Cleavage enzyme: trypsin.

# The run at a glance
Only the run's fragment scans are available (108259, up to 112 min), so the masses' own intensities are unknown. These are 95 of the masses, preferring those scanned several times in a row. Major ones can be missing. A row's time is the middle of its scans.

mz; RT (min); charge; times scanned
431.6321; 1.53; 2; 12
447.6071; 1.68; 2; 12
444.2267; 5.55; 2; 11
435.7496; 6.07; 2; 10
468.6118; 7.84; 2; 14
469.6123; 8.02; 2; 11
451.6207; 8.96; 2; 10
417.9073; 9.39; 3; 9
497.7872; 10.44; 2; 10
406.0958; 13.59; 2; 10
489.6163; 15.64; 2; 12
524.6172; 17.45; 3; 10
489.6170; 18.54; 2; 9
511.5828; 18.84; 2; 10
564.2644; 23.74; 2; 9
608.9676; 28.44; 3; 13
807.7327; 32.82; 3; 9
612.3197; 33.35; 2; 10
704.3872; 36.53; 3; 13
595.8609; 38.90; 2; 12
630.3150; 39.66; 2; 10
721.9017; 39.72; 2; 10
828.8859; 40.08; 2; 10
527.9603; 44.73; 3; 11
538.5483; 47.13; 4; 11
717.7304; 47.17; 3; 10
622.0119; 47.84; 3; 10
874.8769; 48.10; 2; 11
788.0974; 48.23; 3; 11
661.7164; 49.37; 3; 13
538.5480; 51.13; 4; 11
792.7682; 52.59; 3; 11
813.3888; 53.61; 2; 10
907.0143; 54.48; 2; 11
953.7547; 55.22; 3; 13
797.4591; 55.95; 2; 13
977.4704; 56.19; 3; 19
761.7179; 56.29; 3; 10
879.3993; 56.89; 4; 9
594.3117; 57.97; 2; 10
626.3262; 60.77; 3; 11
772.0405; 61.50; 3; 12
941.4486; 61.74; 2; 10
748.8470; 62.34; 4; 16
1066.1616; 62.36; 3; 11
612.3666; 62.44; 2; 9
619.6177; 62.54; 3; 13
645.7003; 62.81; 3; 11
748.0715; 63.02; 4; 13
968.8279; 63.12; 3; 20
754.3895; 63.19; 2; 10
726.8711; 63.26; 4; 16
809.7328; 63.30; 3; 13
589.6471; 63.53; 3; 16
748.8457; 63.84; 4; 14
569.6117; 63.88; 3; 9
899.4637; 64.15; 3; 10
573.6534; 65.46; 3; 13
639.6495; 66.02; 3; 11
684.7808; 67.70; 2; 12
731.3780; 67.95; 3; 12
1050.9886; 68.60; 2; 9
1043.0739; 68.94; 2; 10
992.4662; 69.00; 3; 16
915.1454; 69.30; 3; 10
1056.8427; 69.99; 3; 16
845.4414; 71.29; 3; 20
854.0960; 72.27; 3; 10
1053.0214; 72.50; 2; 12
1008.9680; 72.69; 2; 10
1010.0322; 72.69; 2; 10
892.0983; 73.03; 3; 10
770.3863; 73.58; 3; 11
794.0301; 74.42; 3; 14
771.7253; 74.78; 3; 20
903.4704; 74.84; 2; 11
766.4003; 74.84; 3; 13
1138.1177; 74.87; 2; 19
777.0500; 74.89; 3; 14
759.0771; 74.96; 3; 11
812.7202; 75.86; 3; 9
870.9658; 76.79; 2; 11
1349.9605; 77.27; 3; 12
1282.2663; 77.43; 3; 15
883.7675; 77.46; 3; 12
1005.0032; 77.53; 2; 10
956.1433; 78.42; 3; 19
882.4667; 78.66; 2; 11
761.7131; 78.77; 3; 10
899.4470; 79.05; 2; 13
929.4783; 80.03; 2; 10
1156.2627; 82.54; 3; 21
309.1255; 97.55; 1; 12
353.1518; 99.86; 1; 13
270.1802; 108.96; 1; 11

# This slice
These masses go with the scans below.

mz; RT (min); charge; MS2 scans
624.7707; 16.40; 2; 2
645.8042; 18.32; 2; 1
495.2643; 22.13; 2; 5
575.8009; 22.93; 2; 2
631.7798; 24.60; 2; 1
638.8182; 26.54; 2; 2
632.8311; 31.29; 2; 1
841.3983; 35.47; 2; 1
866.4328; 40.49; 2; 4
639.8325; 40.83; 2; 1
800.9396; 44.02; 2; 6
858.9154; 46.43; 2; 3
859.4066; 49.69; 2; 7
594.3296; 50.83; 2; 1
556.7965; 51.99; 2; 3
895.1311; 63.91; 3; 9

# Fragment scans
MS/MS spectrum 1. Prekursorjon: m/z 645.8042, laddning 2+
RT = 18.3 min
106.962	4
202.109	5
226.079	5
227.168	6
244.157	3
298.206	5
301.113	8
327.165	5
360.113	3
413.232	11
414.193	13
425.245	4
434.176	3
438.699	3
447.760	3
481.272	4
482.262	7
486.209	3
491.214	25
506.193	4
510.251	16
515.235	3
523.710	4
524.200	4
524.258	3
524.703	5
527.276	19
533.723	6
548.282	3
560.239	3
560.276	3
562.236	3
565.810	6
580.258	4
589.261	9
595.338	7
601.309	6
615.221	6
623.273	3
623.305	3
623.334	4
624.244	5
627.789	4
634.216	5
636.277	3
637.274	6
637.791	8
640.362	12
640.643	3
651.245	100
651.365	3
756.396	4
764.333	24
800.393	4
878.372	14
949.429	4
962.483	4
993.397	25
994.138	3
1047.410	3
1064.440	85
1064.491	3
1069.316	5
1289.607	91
Fragment ions: 491.214 y5 | 651.245 y6 +C[+57.0215] | 764.333 y7 +I | 878.372 y8 +N | 993.397 y9 +D | 1064.440 y10 +A | 589.261 y11^2 +I | 298.206 b3 +IIA | 413.232 b4 +D | 527.276 b5 +N | 640.362 b6 +I | 800.393 b7 +C[+57.0215] | 634.216 y6-17 | 1047.410 y10-17 | 523.710 y10-18^2 | 524.200 y10-17^2 | 580.258 y11-18^2 | 510.251 b5-17 | 623.334 b6-17 | 301.113 int. ADN | 414.193 int. IADN
Matches:
  IIADNIC[+57.0215]GGDSR 0.99

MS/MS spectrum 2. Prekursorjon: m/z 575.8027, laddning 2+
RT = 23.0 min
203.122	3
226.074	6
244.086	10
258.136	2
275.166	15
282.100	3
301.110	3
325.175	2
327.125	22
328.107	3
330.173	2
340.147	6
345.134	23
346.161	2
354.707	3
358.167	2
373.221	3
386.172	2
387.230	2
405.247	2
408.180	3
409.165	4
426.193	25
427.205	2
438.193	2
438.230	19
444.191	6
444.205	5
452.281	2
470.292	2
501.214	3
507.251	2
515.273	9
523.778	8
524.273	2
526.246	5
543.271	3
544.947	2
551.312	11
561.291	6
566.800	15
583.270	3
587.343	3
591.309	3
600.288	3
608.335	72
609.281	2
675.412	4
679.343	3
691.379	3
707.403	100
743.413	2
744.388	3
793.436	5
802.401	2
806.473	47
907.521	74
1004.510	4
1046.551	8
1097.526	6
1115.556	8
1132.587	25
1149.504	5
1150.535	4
Fragment ions: 275.166 y2 +QK | 438.230 y3 +Y | 551.312 y4 +L | 608.335 y5 +G | 707.403 y6 +V | 806.473 y7 +V | 907.521 y8 +T | 244.086 b2 +NE | 345.134 b3 +T | 444.205 b4 +V | 543.271 b5 +V | 600.288 b6 +G | 1004.510 b9 +LYQ | 591.309 y5-17 | 327.125 b3-18 | 328.107 b3-17 | 426.193 b4-18 | 526.246 b5-17 | 583.270 b6-17 | 566.800 precursor-18^2
Matches:
  NETVVGLYQK 0.99

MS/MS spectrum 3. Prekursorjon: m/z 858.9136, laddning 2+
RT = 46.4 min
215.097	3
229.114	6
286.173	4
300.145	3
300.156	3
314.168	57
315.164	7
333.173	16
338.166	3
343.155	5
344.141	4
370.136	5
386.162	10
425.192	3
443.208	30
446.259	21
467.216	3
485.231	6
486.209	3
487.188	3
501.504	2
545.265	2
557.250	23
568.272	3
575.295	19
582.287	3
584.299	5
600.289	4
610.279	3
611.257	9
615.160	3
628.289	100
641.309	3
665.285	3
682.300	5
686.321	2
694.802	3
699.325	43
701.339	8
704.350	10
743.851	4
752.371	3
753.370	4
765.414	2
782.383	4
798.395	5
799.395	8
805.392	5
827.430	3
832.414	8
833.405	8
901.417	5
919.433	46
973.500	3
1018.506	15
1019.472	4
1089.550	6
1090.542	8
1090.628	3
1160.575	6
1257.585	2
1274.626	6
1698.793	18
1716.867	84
Fragment ions: 333.173 y3 +DAK | 446.259 y4 +L | 575.295 y5 +E | 704.350 y6 +E | 832.414 y7 +Q | 919.433 y8 +S | 1018.506 y9 +V | 1089.550 y10 +A | 545.265 y10^2 | 1160.575 y11 +A | 1274.626 y12 +N | 314.168 b3 +[+42.0106]-TAV | 443.208 b4 +E | 557.250 b5 +N | 628.289 b6 +A | 699.325 b7 +A | 798.395 b8 +V | 315.164 y3-18 | 686.321 y6-18 | 901.417 y8-18 | 1257.585 y12-17 | 425.192 b4-18 | 610.279 b6-18 | 611.257 b6-17 | 682.300 b7-17 | 286.173 a3 | 300.156 int. AVE | 386.162 int. ENAA
Matches:
  [+42.0106]-TAVENAAVSQEELDAK 0.99

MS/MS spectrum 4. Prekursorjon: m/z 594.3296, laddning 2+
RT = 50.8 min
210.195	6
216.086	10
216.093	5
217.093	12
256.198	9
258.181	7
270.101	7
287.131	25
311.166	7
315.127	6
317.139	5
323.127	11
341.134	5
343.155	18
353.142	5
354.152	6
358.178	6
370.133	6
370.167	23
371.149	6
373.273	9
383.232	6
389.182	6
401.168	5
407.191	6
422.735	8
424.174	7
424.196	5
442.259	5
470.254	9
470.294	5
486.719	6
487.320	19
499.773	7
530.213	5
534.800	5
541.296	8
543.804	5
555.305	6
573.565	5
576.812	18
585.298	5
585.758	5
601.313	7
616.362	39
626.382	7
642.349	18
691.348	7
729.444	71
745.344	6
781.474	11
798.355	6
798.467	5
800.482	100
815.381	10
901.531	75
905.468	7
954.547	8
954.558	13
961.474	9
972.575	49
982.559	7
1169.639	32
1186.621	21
Fragment ions: 373.273 y3 +LLK | 487.320 y4 +N | 616.362 y5 +E | 729.444 y6 +L | 800.482 y7 +A | 901.531 y8 +T | 972.575 y9 +A | 543.804 y10^2 +N | 216.093 b2 +TN | 287.131 b3 +A | 815.381 b8 | 470.294 y4-17 | 442.259 y8-18^2 | 954.558 y9-18 | 534.800 y10-18^2 | 270.101 b3-17 | 370.167 b4-18 | 371.149 b4-17 | 798.355 b8-17 | 470.254 int. LENL
Matches:
  TNATALENLLK 0.99

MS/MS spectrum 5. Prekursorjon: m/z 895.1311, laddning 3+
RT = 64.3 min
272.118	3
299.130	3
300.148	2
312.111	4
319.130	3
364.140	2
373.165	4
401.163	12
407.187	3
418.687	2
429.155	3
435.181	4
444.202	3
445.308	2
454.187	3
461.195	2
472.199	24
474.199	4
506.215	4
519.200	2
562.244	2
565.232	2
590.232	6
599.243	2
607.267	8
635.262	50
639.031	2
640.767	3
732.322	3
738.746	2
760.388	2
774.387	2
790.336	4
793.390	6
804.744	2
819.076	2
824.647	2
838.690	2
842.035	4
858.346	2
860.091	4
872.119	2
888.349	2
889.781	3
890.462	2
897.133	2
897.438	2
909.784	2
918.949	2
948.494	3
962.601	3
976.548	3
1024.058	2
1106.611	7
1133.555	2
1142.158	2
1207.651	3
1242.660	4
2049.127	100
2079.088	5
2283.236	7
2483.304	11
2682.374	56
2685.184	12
Fragment ions: 445.308 y4 | 976.548 y18^2 | 2049.127 y19 +P | 1106.611 y20^2 +Y | 2283.236 y21 +A | 2483.304 y23 +AE | 401.163 b4 | 472.199 b5 +A | 635.262 b6 +Y | 732.322 b7 +P | 454.187 b5-18 | 607.267 a6
Matches:
  AEAEAYPGPSLIIAYAPC[+57.0215]INHGIKK 0.90

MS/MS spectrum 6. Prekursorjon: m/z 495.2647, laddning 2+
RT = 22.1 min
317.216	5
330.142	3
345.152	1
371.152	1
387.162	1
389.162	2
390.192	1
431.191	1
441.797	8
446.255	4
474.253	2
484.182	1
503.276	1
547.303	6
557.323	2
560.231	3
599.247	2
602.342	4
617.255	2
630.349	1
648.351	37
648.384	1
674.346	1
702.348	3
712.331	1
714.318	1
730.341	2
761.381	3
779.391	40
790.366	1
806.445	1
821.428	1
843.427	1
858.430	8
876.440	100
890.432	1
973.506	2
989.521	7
Fragment ions: 317.216 y3 +GLK | 446.255 y4 +E | 547.303 y5 +T | 648.351 y6 +T | 779.391 y7 +M | 390.192 y7^2 | 876.440 y8 +P | 730.341 b7 | 843.427 b8 +L | 630.349 y6-18 | 761.381 y7-18 | 858.430 y8-18 | 712.331 b7-18 | 702.348 a7 | 989.521 precursor | 389.162 int. TTEG | 431.191 int. PMTT | 560.231 int. PMTTE | 617.255 int. PMTTEG
Matches:
  IPMTTEGLK 0.99

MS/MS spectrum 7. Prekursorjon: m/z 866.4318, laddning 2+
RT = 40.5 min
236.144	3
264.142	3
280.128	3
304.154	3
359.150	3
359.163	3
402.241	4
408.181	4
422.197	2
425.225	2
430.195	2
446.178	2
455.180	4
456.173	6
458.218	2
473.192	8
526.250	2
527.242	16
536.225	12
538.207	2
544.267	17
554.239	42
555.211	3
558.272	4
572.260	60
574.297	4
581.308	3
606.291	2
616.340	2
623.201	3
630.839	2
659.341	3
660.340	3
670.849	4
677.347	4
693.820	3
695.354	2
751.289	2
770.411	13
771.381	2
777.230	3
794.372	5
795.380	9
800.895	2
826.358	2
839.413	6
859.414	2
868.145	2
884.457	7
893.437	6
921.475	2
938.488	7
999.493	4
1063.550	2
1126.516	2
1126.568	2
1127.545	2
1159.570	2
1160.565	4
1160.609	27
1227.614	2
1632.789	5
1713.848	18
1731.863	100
Fragment ions: 304.154 y2 +ER | 574.297 y6 | 794.372 y8 +GY | 893.437 y9 +V | 1063.550 y11 +GI | 1160.609 y12 +P | 359.150 b4 | 473.192 b5 +N | 572.260 b6 +V | 839.413 b9 +PGI | 938.488 b10 +V | 455.180 b5-18 | 456.173 b5-17 | 921.475 b10-17 | 544.267 a6
Matches:
  AGTENVPGIVGYGAAAER 0.90

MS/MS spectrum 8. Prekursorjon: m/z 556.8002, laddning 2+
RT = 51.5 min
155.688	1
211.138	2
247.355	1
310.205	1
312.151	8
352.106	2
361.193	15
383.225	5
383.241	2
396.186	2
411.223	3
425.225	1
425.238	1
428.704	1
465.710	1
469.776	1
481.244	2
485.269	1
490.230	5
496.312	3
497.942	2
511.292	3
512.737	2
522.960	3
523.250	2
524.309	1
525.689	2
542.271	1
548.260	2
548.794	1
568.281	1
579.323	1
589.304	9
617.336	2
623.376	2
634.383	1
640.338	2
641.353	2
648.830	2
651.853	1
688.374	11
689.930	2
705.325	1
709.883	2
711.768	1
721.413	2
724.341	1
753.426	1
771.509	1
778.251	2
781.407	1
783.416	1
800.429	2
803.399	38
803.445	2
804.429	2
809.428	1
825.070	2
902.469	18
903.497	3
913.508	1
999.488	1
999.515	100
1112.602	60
Fragment ions: 361.193 y2 +WR | 490.230 y3 +E | 589.304 y4 +V | 688.374 y5 +V | 803.399 y6 +D | 902.469 y7 +V | 999.515 y8 +P | 310.205 b3 +IPV | 425.238 b4 +D | 524.309 b5 +V | 623.376 b6 +V | 496.312 a5 | 1112.602 precursor | 312.151 int. PVD | 411.223 int. PVDV
Matches:
  IPVDVVEWR 0.50
  LPVDVVEWR 0.50
Leucine and isoleucine cannot be told apart here.

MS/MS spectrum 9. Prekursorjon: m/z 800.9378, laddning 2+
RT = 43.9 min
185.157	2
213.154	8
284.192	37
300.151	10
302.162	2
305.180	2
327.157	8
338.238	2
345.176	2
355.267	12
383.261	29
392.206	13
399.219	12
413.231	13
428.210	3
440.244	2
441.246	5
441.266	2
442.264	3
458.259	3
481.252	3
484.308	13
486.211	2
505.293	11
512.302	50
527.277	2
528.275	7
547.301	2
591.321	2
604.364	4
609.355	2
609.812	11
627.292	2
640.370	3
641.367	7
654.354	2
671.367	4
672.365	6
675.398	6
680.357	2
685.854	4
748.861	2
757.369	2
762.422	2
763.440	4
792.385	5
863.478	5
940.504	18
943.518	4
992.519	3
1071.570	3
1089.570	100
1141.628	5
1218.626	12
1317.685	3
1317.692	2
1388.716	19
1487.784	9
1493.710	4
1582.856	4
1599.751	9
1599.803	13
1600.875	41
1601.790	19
Fragment ions: 305.180 y3 +TGK | 392.206 y4 +S | 505.293 y5 +L | 604.364 y6 +V | 675.398 y7 +A | 762.422 y8 +S | 863.478 y9 +T | 992.519 y10 +E | 1089.570 y11 +P | 1218.626 y12 +E | 609.812 y12^2 | 1317.692 y13 +V | 1388.716 y14 +A | 1487.784 y15 +V | 213.154 b2 +IV | 284.192 b3 +A | 383.261 b4 +V | 512.302 b5 +E | 609.355 b6 +P | 1071.570 y11-18 | 685.854 y14-18^2 | 355.267 a4 | 484.308 a5 | 1600.875 precursor | 300.151 int. AVE | 399.219 int. VAVE
Matches:
  IVAVEPETSAVLSTGK 0.99

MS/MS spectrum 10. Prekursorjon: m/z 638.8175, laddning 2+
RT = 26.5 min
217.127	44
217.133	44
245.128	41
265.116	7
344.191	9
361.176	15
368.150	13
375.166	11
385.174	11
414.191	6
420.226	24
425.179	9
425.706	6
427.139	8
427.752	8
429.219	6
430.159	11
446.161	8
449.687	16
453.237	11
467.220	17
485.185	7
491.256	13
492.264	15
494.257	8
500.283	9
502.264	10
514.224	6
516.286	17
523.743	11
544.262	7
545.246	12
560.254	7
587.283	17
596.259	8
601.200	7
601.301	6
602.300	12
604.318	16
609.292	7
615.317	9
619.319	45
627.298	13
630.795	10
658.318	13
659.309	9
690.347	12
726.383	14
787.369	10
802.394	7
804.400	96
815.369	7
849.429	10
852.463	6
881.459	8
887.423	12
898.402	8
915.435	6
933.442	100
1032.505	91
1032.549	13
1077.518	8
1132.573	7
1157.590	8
Fragment ions: 420.226 y3 +LC[+57.0215]K | 491.256 y4 +A | 619.319 y5 +Q | 690.347 y6 +A | 804.400 y7 +N | 933.442 y8 +E | 467.220 y8^2 | 1032.505 y9 +V | 245.128 b2 +MI | 344.191 b3 +V | 587.283 b5 +EN | 658.318 b6 +A | 602.300 y5-17 | 787.369 y7-17 | 915.435 y8-18 | 217.133 a2
Matches:
  MIVENAQALC[+57.0215]K 0.99

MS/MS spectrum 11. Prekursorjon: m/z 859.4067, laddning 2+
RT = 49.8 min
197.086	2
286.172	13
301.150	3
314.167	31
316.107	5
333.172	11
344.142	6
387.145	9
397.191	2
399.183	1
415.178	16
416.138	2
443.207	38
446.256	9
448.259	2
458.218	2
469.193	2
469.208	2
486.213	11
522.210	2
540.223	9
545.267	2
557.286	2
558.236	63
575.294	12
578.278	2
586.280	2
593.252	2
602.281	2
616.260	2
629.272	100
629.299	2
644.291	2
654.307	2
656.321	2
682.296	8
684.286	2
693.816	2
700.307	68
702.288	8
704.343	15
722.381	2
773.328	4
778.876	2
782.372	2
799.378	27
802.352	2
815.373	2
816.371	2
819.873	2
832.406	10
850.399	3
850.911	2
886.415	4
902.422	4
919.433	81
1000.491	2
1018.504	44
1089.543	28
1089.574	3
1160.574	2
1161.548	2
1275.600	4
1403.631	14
Compared with scan 3, the neutral mass is about 0.99 Da heavier. Shared peaks include scan 3's y5, y6, y7, y8, y9, y10, y10^2 and y11.
Fragment ions: 333.172 y3 +DAK | 446.256 y4 +L | 575.294 y5 +E | 704.343 y6 +E | 832.406 y7 +Q | 919.433 y8 +S | 1018.504 y9 +V | 1089.543 y10 +A | 545.267 y10^2 | 1160.574 y11 +A | 629.299 b6 | 886.415 b9 +AVS | 557.286 y5-18 | 815.373 y7-17 | 902.422 y8-17 | 1000.491 y9-18 | 693.816 y13-17^2 | 778.876 y15-17^2 | 782.372 b8-17 | 850.399 precursor-18^2 | 850.911 precursor-17^2
Matches:
  [+43.0058]-TAVENAAVSQEELDAK 0.85

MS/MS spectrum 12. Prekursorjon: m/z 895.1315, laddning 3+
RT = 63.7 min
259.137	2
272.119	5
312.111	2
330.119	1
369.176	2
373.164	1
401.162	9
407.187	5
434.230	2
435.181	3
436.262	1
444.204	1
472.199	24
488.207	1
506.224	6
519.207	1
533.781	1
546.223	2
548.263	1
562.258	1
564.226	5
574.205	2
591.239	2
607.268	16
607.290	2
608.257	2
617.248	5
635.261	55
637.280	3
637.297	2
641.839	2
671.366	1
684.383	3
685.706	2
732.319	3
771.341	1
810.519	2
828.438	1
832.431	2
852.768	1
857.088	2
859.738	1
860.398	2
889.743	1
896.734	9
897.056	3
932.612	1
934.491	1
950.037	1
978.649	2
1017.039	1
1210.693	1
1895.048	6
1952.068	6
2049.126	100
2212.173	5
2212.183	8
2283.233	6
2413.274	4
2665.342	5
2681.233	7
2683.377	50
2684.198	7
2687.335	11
Same precursor as scan 5. The peaks in common include that scan's b4, b5, b6, b7, y19 and y21.
Fragment ions: 1895.048 y17 | 1952.068 y18 +G | 2049.126 y19 +P | 2212.183 y20 +Y | 2283.233 y21 +A | 828.438 y23^3 +AE | 272.119 b3 +AEA | 401.162 b4 +E | 472.199 b5 +A | 635.261 b6 +Y | 732.319 b7 +P | 617.248 b6-18 | 771.341 b8-18 | 444.204 a5 | 607.268 a6 | 2683.377 precursor | 436.262 int. HGIK
Matches:
  AEAEAYPGPSLIIAYAPC[+57.0215]INHGIKK 0.90

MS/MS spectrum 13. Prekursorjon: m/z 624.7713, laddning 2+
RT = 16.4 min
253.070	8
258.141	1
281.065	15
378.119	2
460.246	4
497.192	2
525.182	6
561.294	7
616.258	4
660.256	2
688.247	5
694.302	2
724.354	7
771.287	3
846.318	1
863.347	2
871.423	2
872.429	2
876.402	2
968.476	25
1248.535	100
Fragment ions: 460.246 y4 | 561.294 y5 +T | 724.354 y6 +Y | 871.423 y7 +F | 968.476 y8 +P | 281.065 b2 +C[+39.9949]H | 378.119 b3 +P | 525.182 b4 +F | 688.247 b5 +Y | 846.318 b7 +TG | 258.141 y2-17 | 771.287 b6-18 | 253.070 a2 | 497.192 a4 | 660.256 a5 | 616.258 precursor-17^2 | 1248.535 precursor | 872.429 y7 M+1
Matches:
  C[+39.9949]HPFYTGQQK 0.75

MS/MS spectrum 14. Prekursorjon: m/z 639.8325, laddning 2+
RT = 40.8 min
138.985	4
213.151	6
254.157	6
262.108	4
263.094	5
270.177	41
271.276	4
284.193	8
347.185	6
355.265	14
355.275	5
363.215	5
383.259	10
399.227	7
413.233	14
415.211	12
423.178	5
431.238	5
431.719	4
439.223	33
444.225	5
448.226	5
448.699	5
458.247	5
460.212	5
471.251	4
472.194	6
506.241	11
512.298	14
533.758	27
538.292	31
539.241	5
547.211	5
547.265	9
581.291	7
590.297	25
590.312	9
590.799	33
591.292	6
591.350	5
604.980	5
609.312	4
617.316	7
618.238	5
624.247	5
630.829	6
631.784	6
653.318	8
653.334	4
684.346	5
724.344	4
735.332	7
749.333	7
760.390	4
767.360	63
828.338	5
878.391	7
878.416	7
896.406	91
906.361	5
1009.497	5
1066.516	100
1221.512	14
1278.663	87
Fragment ions: 439.223 y3 +TYR | 538.292 y4 +V | 653.318 y5 +D | 767.360 y6 +N | 896.406 y7 +E | 448.699 y7^2 | 1009.497 y8 +L | 1066.516 y9 +G | 533.758 y9^2 | 590.297 y10^2 +L | 270.177 b3 +VLG | 383.259 b4 +L | 512.298 b5 +E | 878.391 y7-18 | 581.291 y10-18^2 | 609.312 b6-17 | 724.344 b7-17 | 355.265 a4 | 630.829 precursor-18^2 | 284.193 int. LGL | 413.233 int. LGLE | 590.799 y10^2 M+1
Matches:
  VLGLENDVTYR 0.99

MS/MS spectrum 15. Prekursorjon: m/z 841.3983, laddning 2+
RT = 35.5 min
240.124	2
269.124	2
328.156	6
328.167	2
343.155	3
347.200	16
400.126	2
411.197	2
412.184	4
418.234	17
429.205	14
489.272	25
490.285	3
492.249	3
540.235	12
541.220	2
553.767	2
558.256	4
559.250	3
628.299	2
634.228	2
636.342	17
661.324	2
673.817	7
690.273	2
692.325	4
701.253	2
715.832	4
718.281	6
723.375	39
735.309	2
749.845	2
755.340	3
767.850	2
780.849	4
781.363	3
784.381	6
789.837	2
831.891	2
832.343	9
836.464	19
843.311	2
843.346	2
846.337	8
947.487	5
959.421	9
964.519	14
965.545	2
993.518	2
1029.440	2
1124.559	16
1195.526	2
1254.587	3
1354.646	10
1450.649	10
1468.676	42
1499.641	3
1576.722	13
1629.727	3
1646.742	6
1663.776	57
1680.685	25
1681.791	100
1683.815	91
Fragment ions: 347.200 y3 +ATR | 418.234 y4 +A | 489.272 y5 +A | 636.342 y6 +F | 723.375 y7 +S | 836.464 y8 +L | 964.519 y9 +Q | 1124.559 y10 +C[+57.0215] | 1354.646 y12 +TE | 1468.676 y13 +N | 784.381 y14^2 +V | 328.167 b3 +NVN | 429.205 b4 +T | 558.256 b5 +E | 718.281 b6 +C[+57.0215] | 846.337 b7 +Q | 959.421 b8 +L | 947.487 y9-17 | 553.767 y10-18^2 | 1450.649 y13-18 | 411.197 b4-18 | 412.184 b4-17 | 540.235 b5-18 | 541.220 b5-17 | 701.253 b6-17 | 1029.440 b9-17 | 1681.791 precursor
Matches:
  NVNTEC[+57.0215]QLSFAAATR 0.99

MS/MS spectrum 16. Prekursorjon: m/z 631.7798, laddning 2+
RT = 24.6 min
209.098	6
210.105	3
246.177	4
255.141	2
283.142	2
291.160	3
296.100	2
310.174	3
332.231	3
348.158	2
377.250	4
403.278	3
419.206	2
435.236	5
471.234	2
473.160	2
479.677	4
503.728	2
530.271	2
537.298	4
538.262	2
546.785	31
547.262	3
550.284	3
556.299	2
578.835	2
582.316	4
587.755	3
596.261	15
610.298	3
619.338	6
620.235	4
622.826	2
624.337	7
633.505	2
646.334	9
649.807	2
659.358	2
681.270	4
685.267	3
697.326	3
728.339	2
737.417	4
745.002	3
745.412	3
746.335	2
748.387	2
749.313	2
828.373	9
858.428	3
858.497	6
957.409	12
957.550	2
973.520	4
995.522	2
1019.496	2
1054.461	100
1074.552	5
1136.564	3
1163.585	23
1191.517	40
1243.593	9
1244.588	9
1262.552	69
Fragment ions: 435.236 y3 +YPR | 697.326 y5 +DF | 828.373 y6 +M | 957.409 y7 +E | 1054.461 y8 +P | 1191.517 y9 +H | 596.261 y9^2 | 681.270 b6 | 255.141 y2-17 | 587.755 y9-17^2 | 1262.552 precursor | 620.235 int. PEMDF
Matches:
  AHPEMDFYPR 0.99

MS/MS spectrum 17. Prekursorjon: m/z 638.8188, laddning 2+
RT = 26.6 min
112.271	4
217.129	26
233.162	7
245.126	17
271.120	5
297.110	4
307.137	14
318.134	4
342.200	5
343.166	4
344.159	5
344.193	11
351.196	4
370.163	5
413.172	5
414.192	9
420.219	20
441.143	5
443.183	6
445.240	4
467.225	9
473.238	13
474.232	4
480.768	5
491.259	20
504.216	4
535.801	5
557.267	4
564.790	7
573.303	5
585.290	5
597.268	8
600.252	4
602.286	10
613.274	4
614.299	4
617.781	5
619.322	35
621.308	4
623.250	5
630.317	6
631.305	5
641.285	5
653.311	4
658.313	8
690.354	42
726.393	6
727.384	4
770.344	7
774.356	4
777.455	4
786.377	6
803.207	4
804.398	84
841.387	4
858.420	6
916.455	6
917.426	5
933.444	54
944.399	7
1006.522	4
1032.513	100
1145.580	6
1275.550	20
The same precursor as scan 10 and at about the same time. The peaks in common include scan 10's y3, y4, y5, y6, y7, y8, y8^2 and y9.
Fragment ions: 307.137 y2 +C[+57.0215]K | 420.219 y3 +L | 491.259 y4 +A | 619.322 y5 +Q | 690.354 y6 +A | 804.398 y7 +N | 933.444 y8 +E | 467.225 y8^2 | 1032.513 y9 +V | 1145.580 y10 +I | 573.303 y10^2 | 245.126 b2 +MI | 344.193 b3 +V | 473.238 b4 +E | 658.313 b6 +NA | 786.377 b7 +Q | 474.232 y4-17 | 602.286 y5-17 | 564.790 y10-17^2 | 641.285 b6-17 | 630.317 precursor-17^2 | 342.200 int. IVE | 443.183 int. ENAQ
Matches:
  MIVENAQALC[+57.0215]K 0.99

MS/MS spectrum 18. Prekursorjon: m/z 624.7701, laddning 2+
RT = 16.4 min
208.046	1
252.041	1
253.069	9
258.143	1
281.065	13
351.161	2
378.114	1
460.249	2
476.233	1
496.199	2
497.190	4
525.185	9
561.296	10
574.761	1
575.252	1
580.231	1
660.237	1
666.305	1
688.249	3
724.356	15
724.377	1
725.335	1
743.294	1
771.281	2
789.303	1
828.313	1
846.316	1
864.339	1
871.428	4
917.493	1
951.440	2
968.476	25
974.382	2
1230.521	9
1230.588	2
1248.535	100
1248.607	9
Fragment ions: 460.249 y4 | 561.296 y5 +T | 724.356 y6 +Y | 871.428 y7 +F | 968.476 y8 +P | 281.065 b2 +C[+39.9949]H | 378.114 b3 +P | 525.185 b4 +F | 688.249 b5 +Y | 789.303 b6 +T | 846.316 b7 +G | 974.382 b8 +Q | 258.143 y2-17 | 951.440 y8-17 | 476.233 y8-17^2 | 771.281 b6-18 | 828.313 b7-18 | 253.069 a2 | 497.190 a4 | 1248.535 precursor
Matches:
  C[+39.9949]HPFYTGQQK 0.75

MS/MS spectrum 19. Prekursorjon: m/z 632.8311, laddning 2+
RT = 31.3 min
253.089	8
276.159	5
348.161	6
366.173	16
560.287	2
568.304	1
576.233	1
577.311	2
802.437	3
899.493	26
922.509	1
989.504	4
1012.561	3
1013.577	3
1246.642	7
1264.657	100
Fragment ions: 802.437 y8 | 899.493 y9 +P | 1012.561 y10 +I | 253.089 b2 +HD | 366.173 b3 +I | 989.504 b10 | 348.161 b3-18 | 1264.657 precursor
Matches:
  HDIPGIAGIDTR 0.90

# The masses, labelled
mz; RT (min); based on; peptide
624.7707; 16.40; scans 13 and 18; C[+39.9949]HPFYTGQQK (uncertain)
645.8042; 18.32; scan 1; IIADNIC[+57.0215]GGDSR
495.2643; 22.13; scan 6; IPMTTEGLK
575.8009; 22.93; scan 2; NETVVGLYQK
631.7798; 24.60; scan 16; AHPEMDFYPR
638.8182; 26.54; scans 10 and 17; MIVENAQALC[+57.0215]K
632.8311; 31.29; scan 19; HDIPGIAGIDTR
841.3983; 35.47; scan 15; NVNTEC[+57.0215]QLSFAAATR
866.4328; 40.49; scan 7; AGTENVPGIVGYGAAAER
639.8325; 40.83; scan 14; VLGLENDVTYR
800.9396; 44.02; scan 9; IVAVEPETSAVLSTGK
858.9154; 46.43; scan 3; [+42.0106]-TAVENAAVSQEELDAK
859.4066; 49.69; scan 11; [+43.0058]-TAVENAAVSQEELDAK
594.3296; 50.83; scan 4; TNATALENLLK
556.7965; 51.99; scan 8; IPVDVVEWR (I or L uncertain)
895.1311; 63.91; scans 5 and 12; AEAEAYPGPSLIIAYAPC[+57.0215]INHGIKK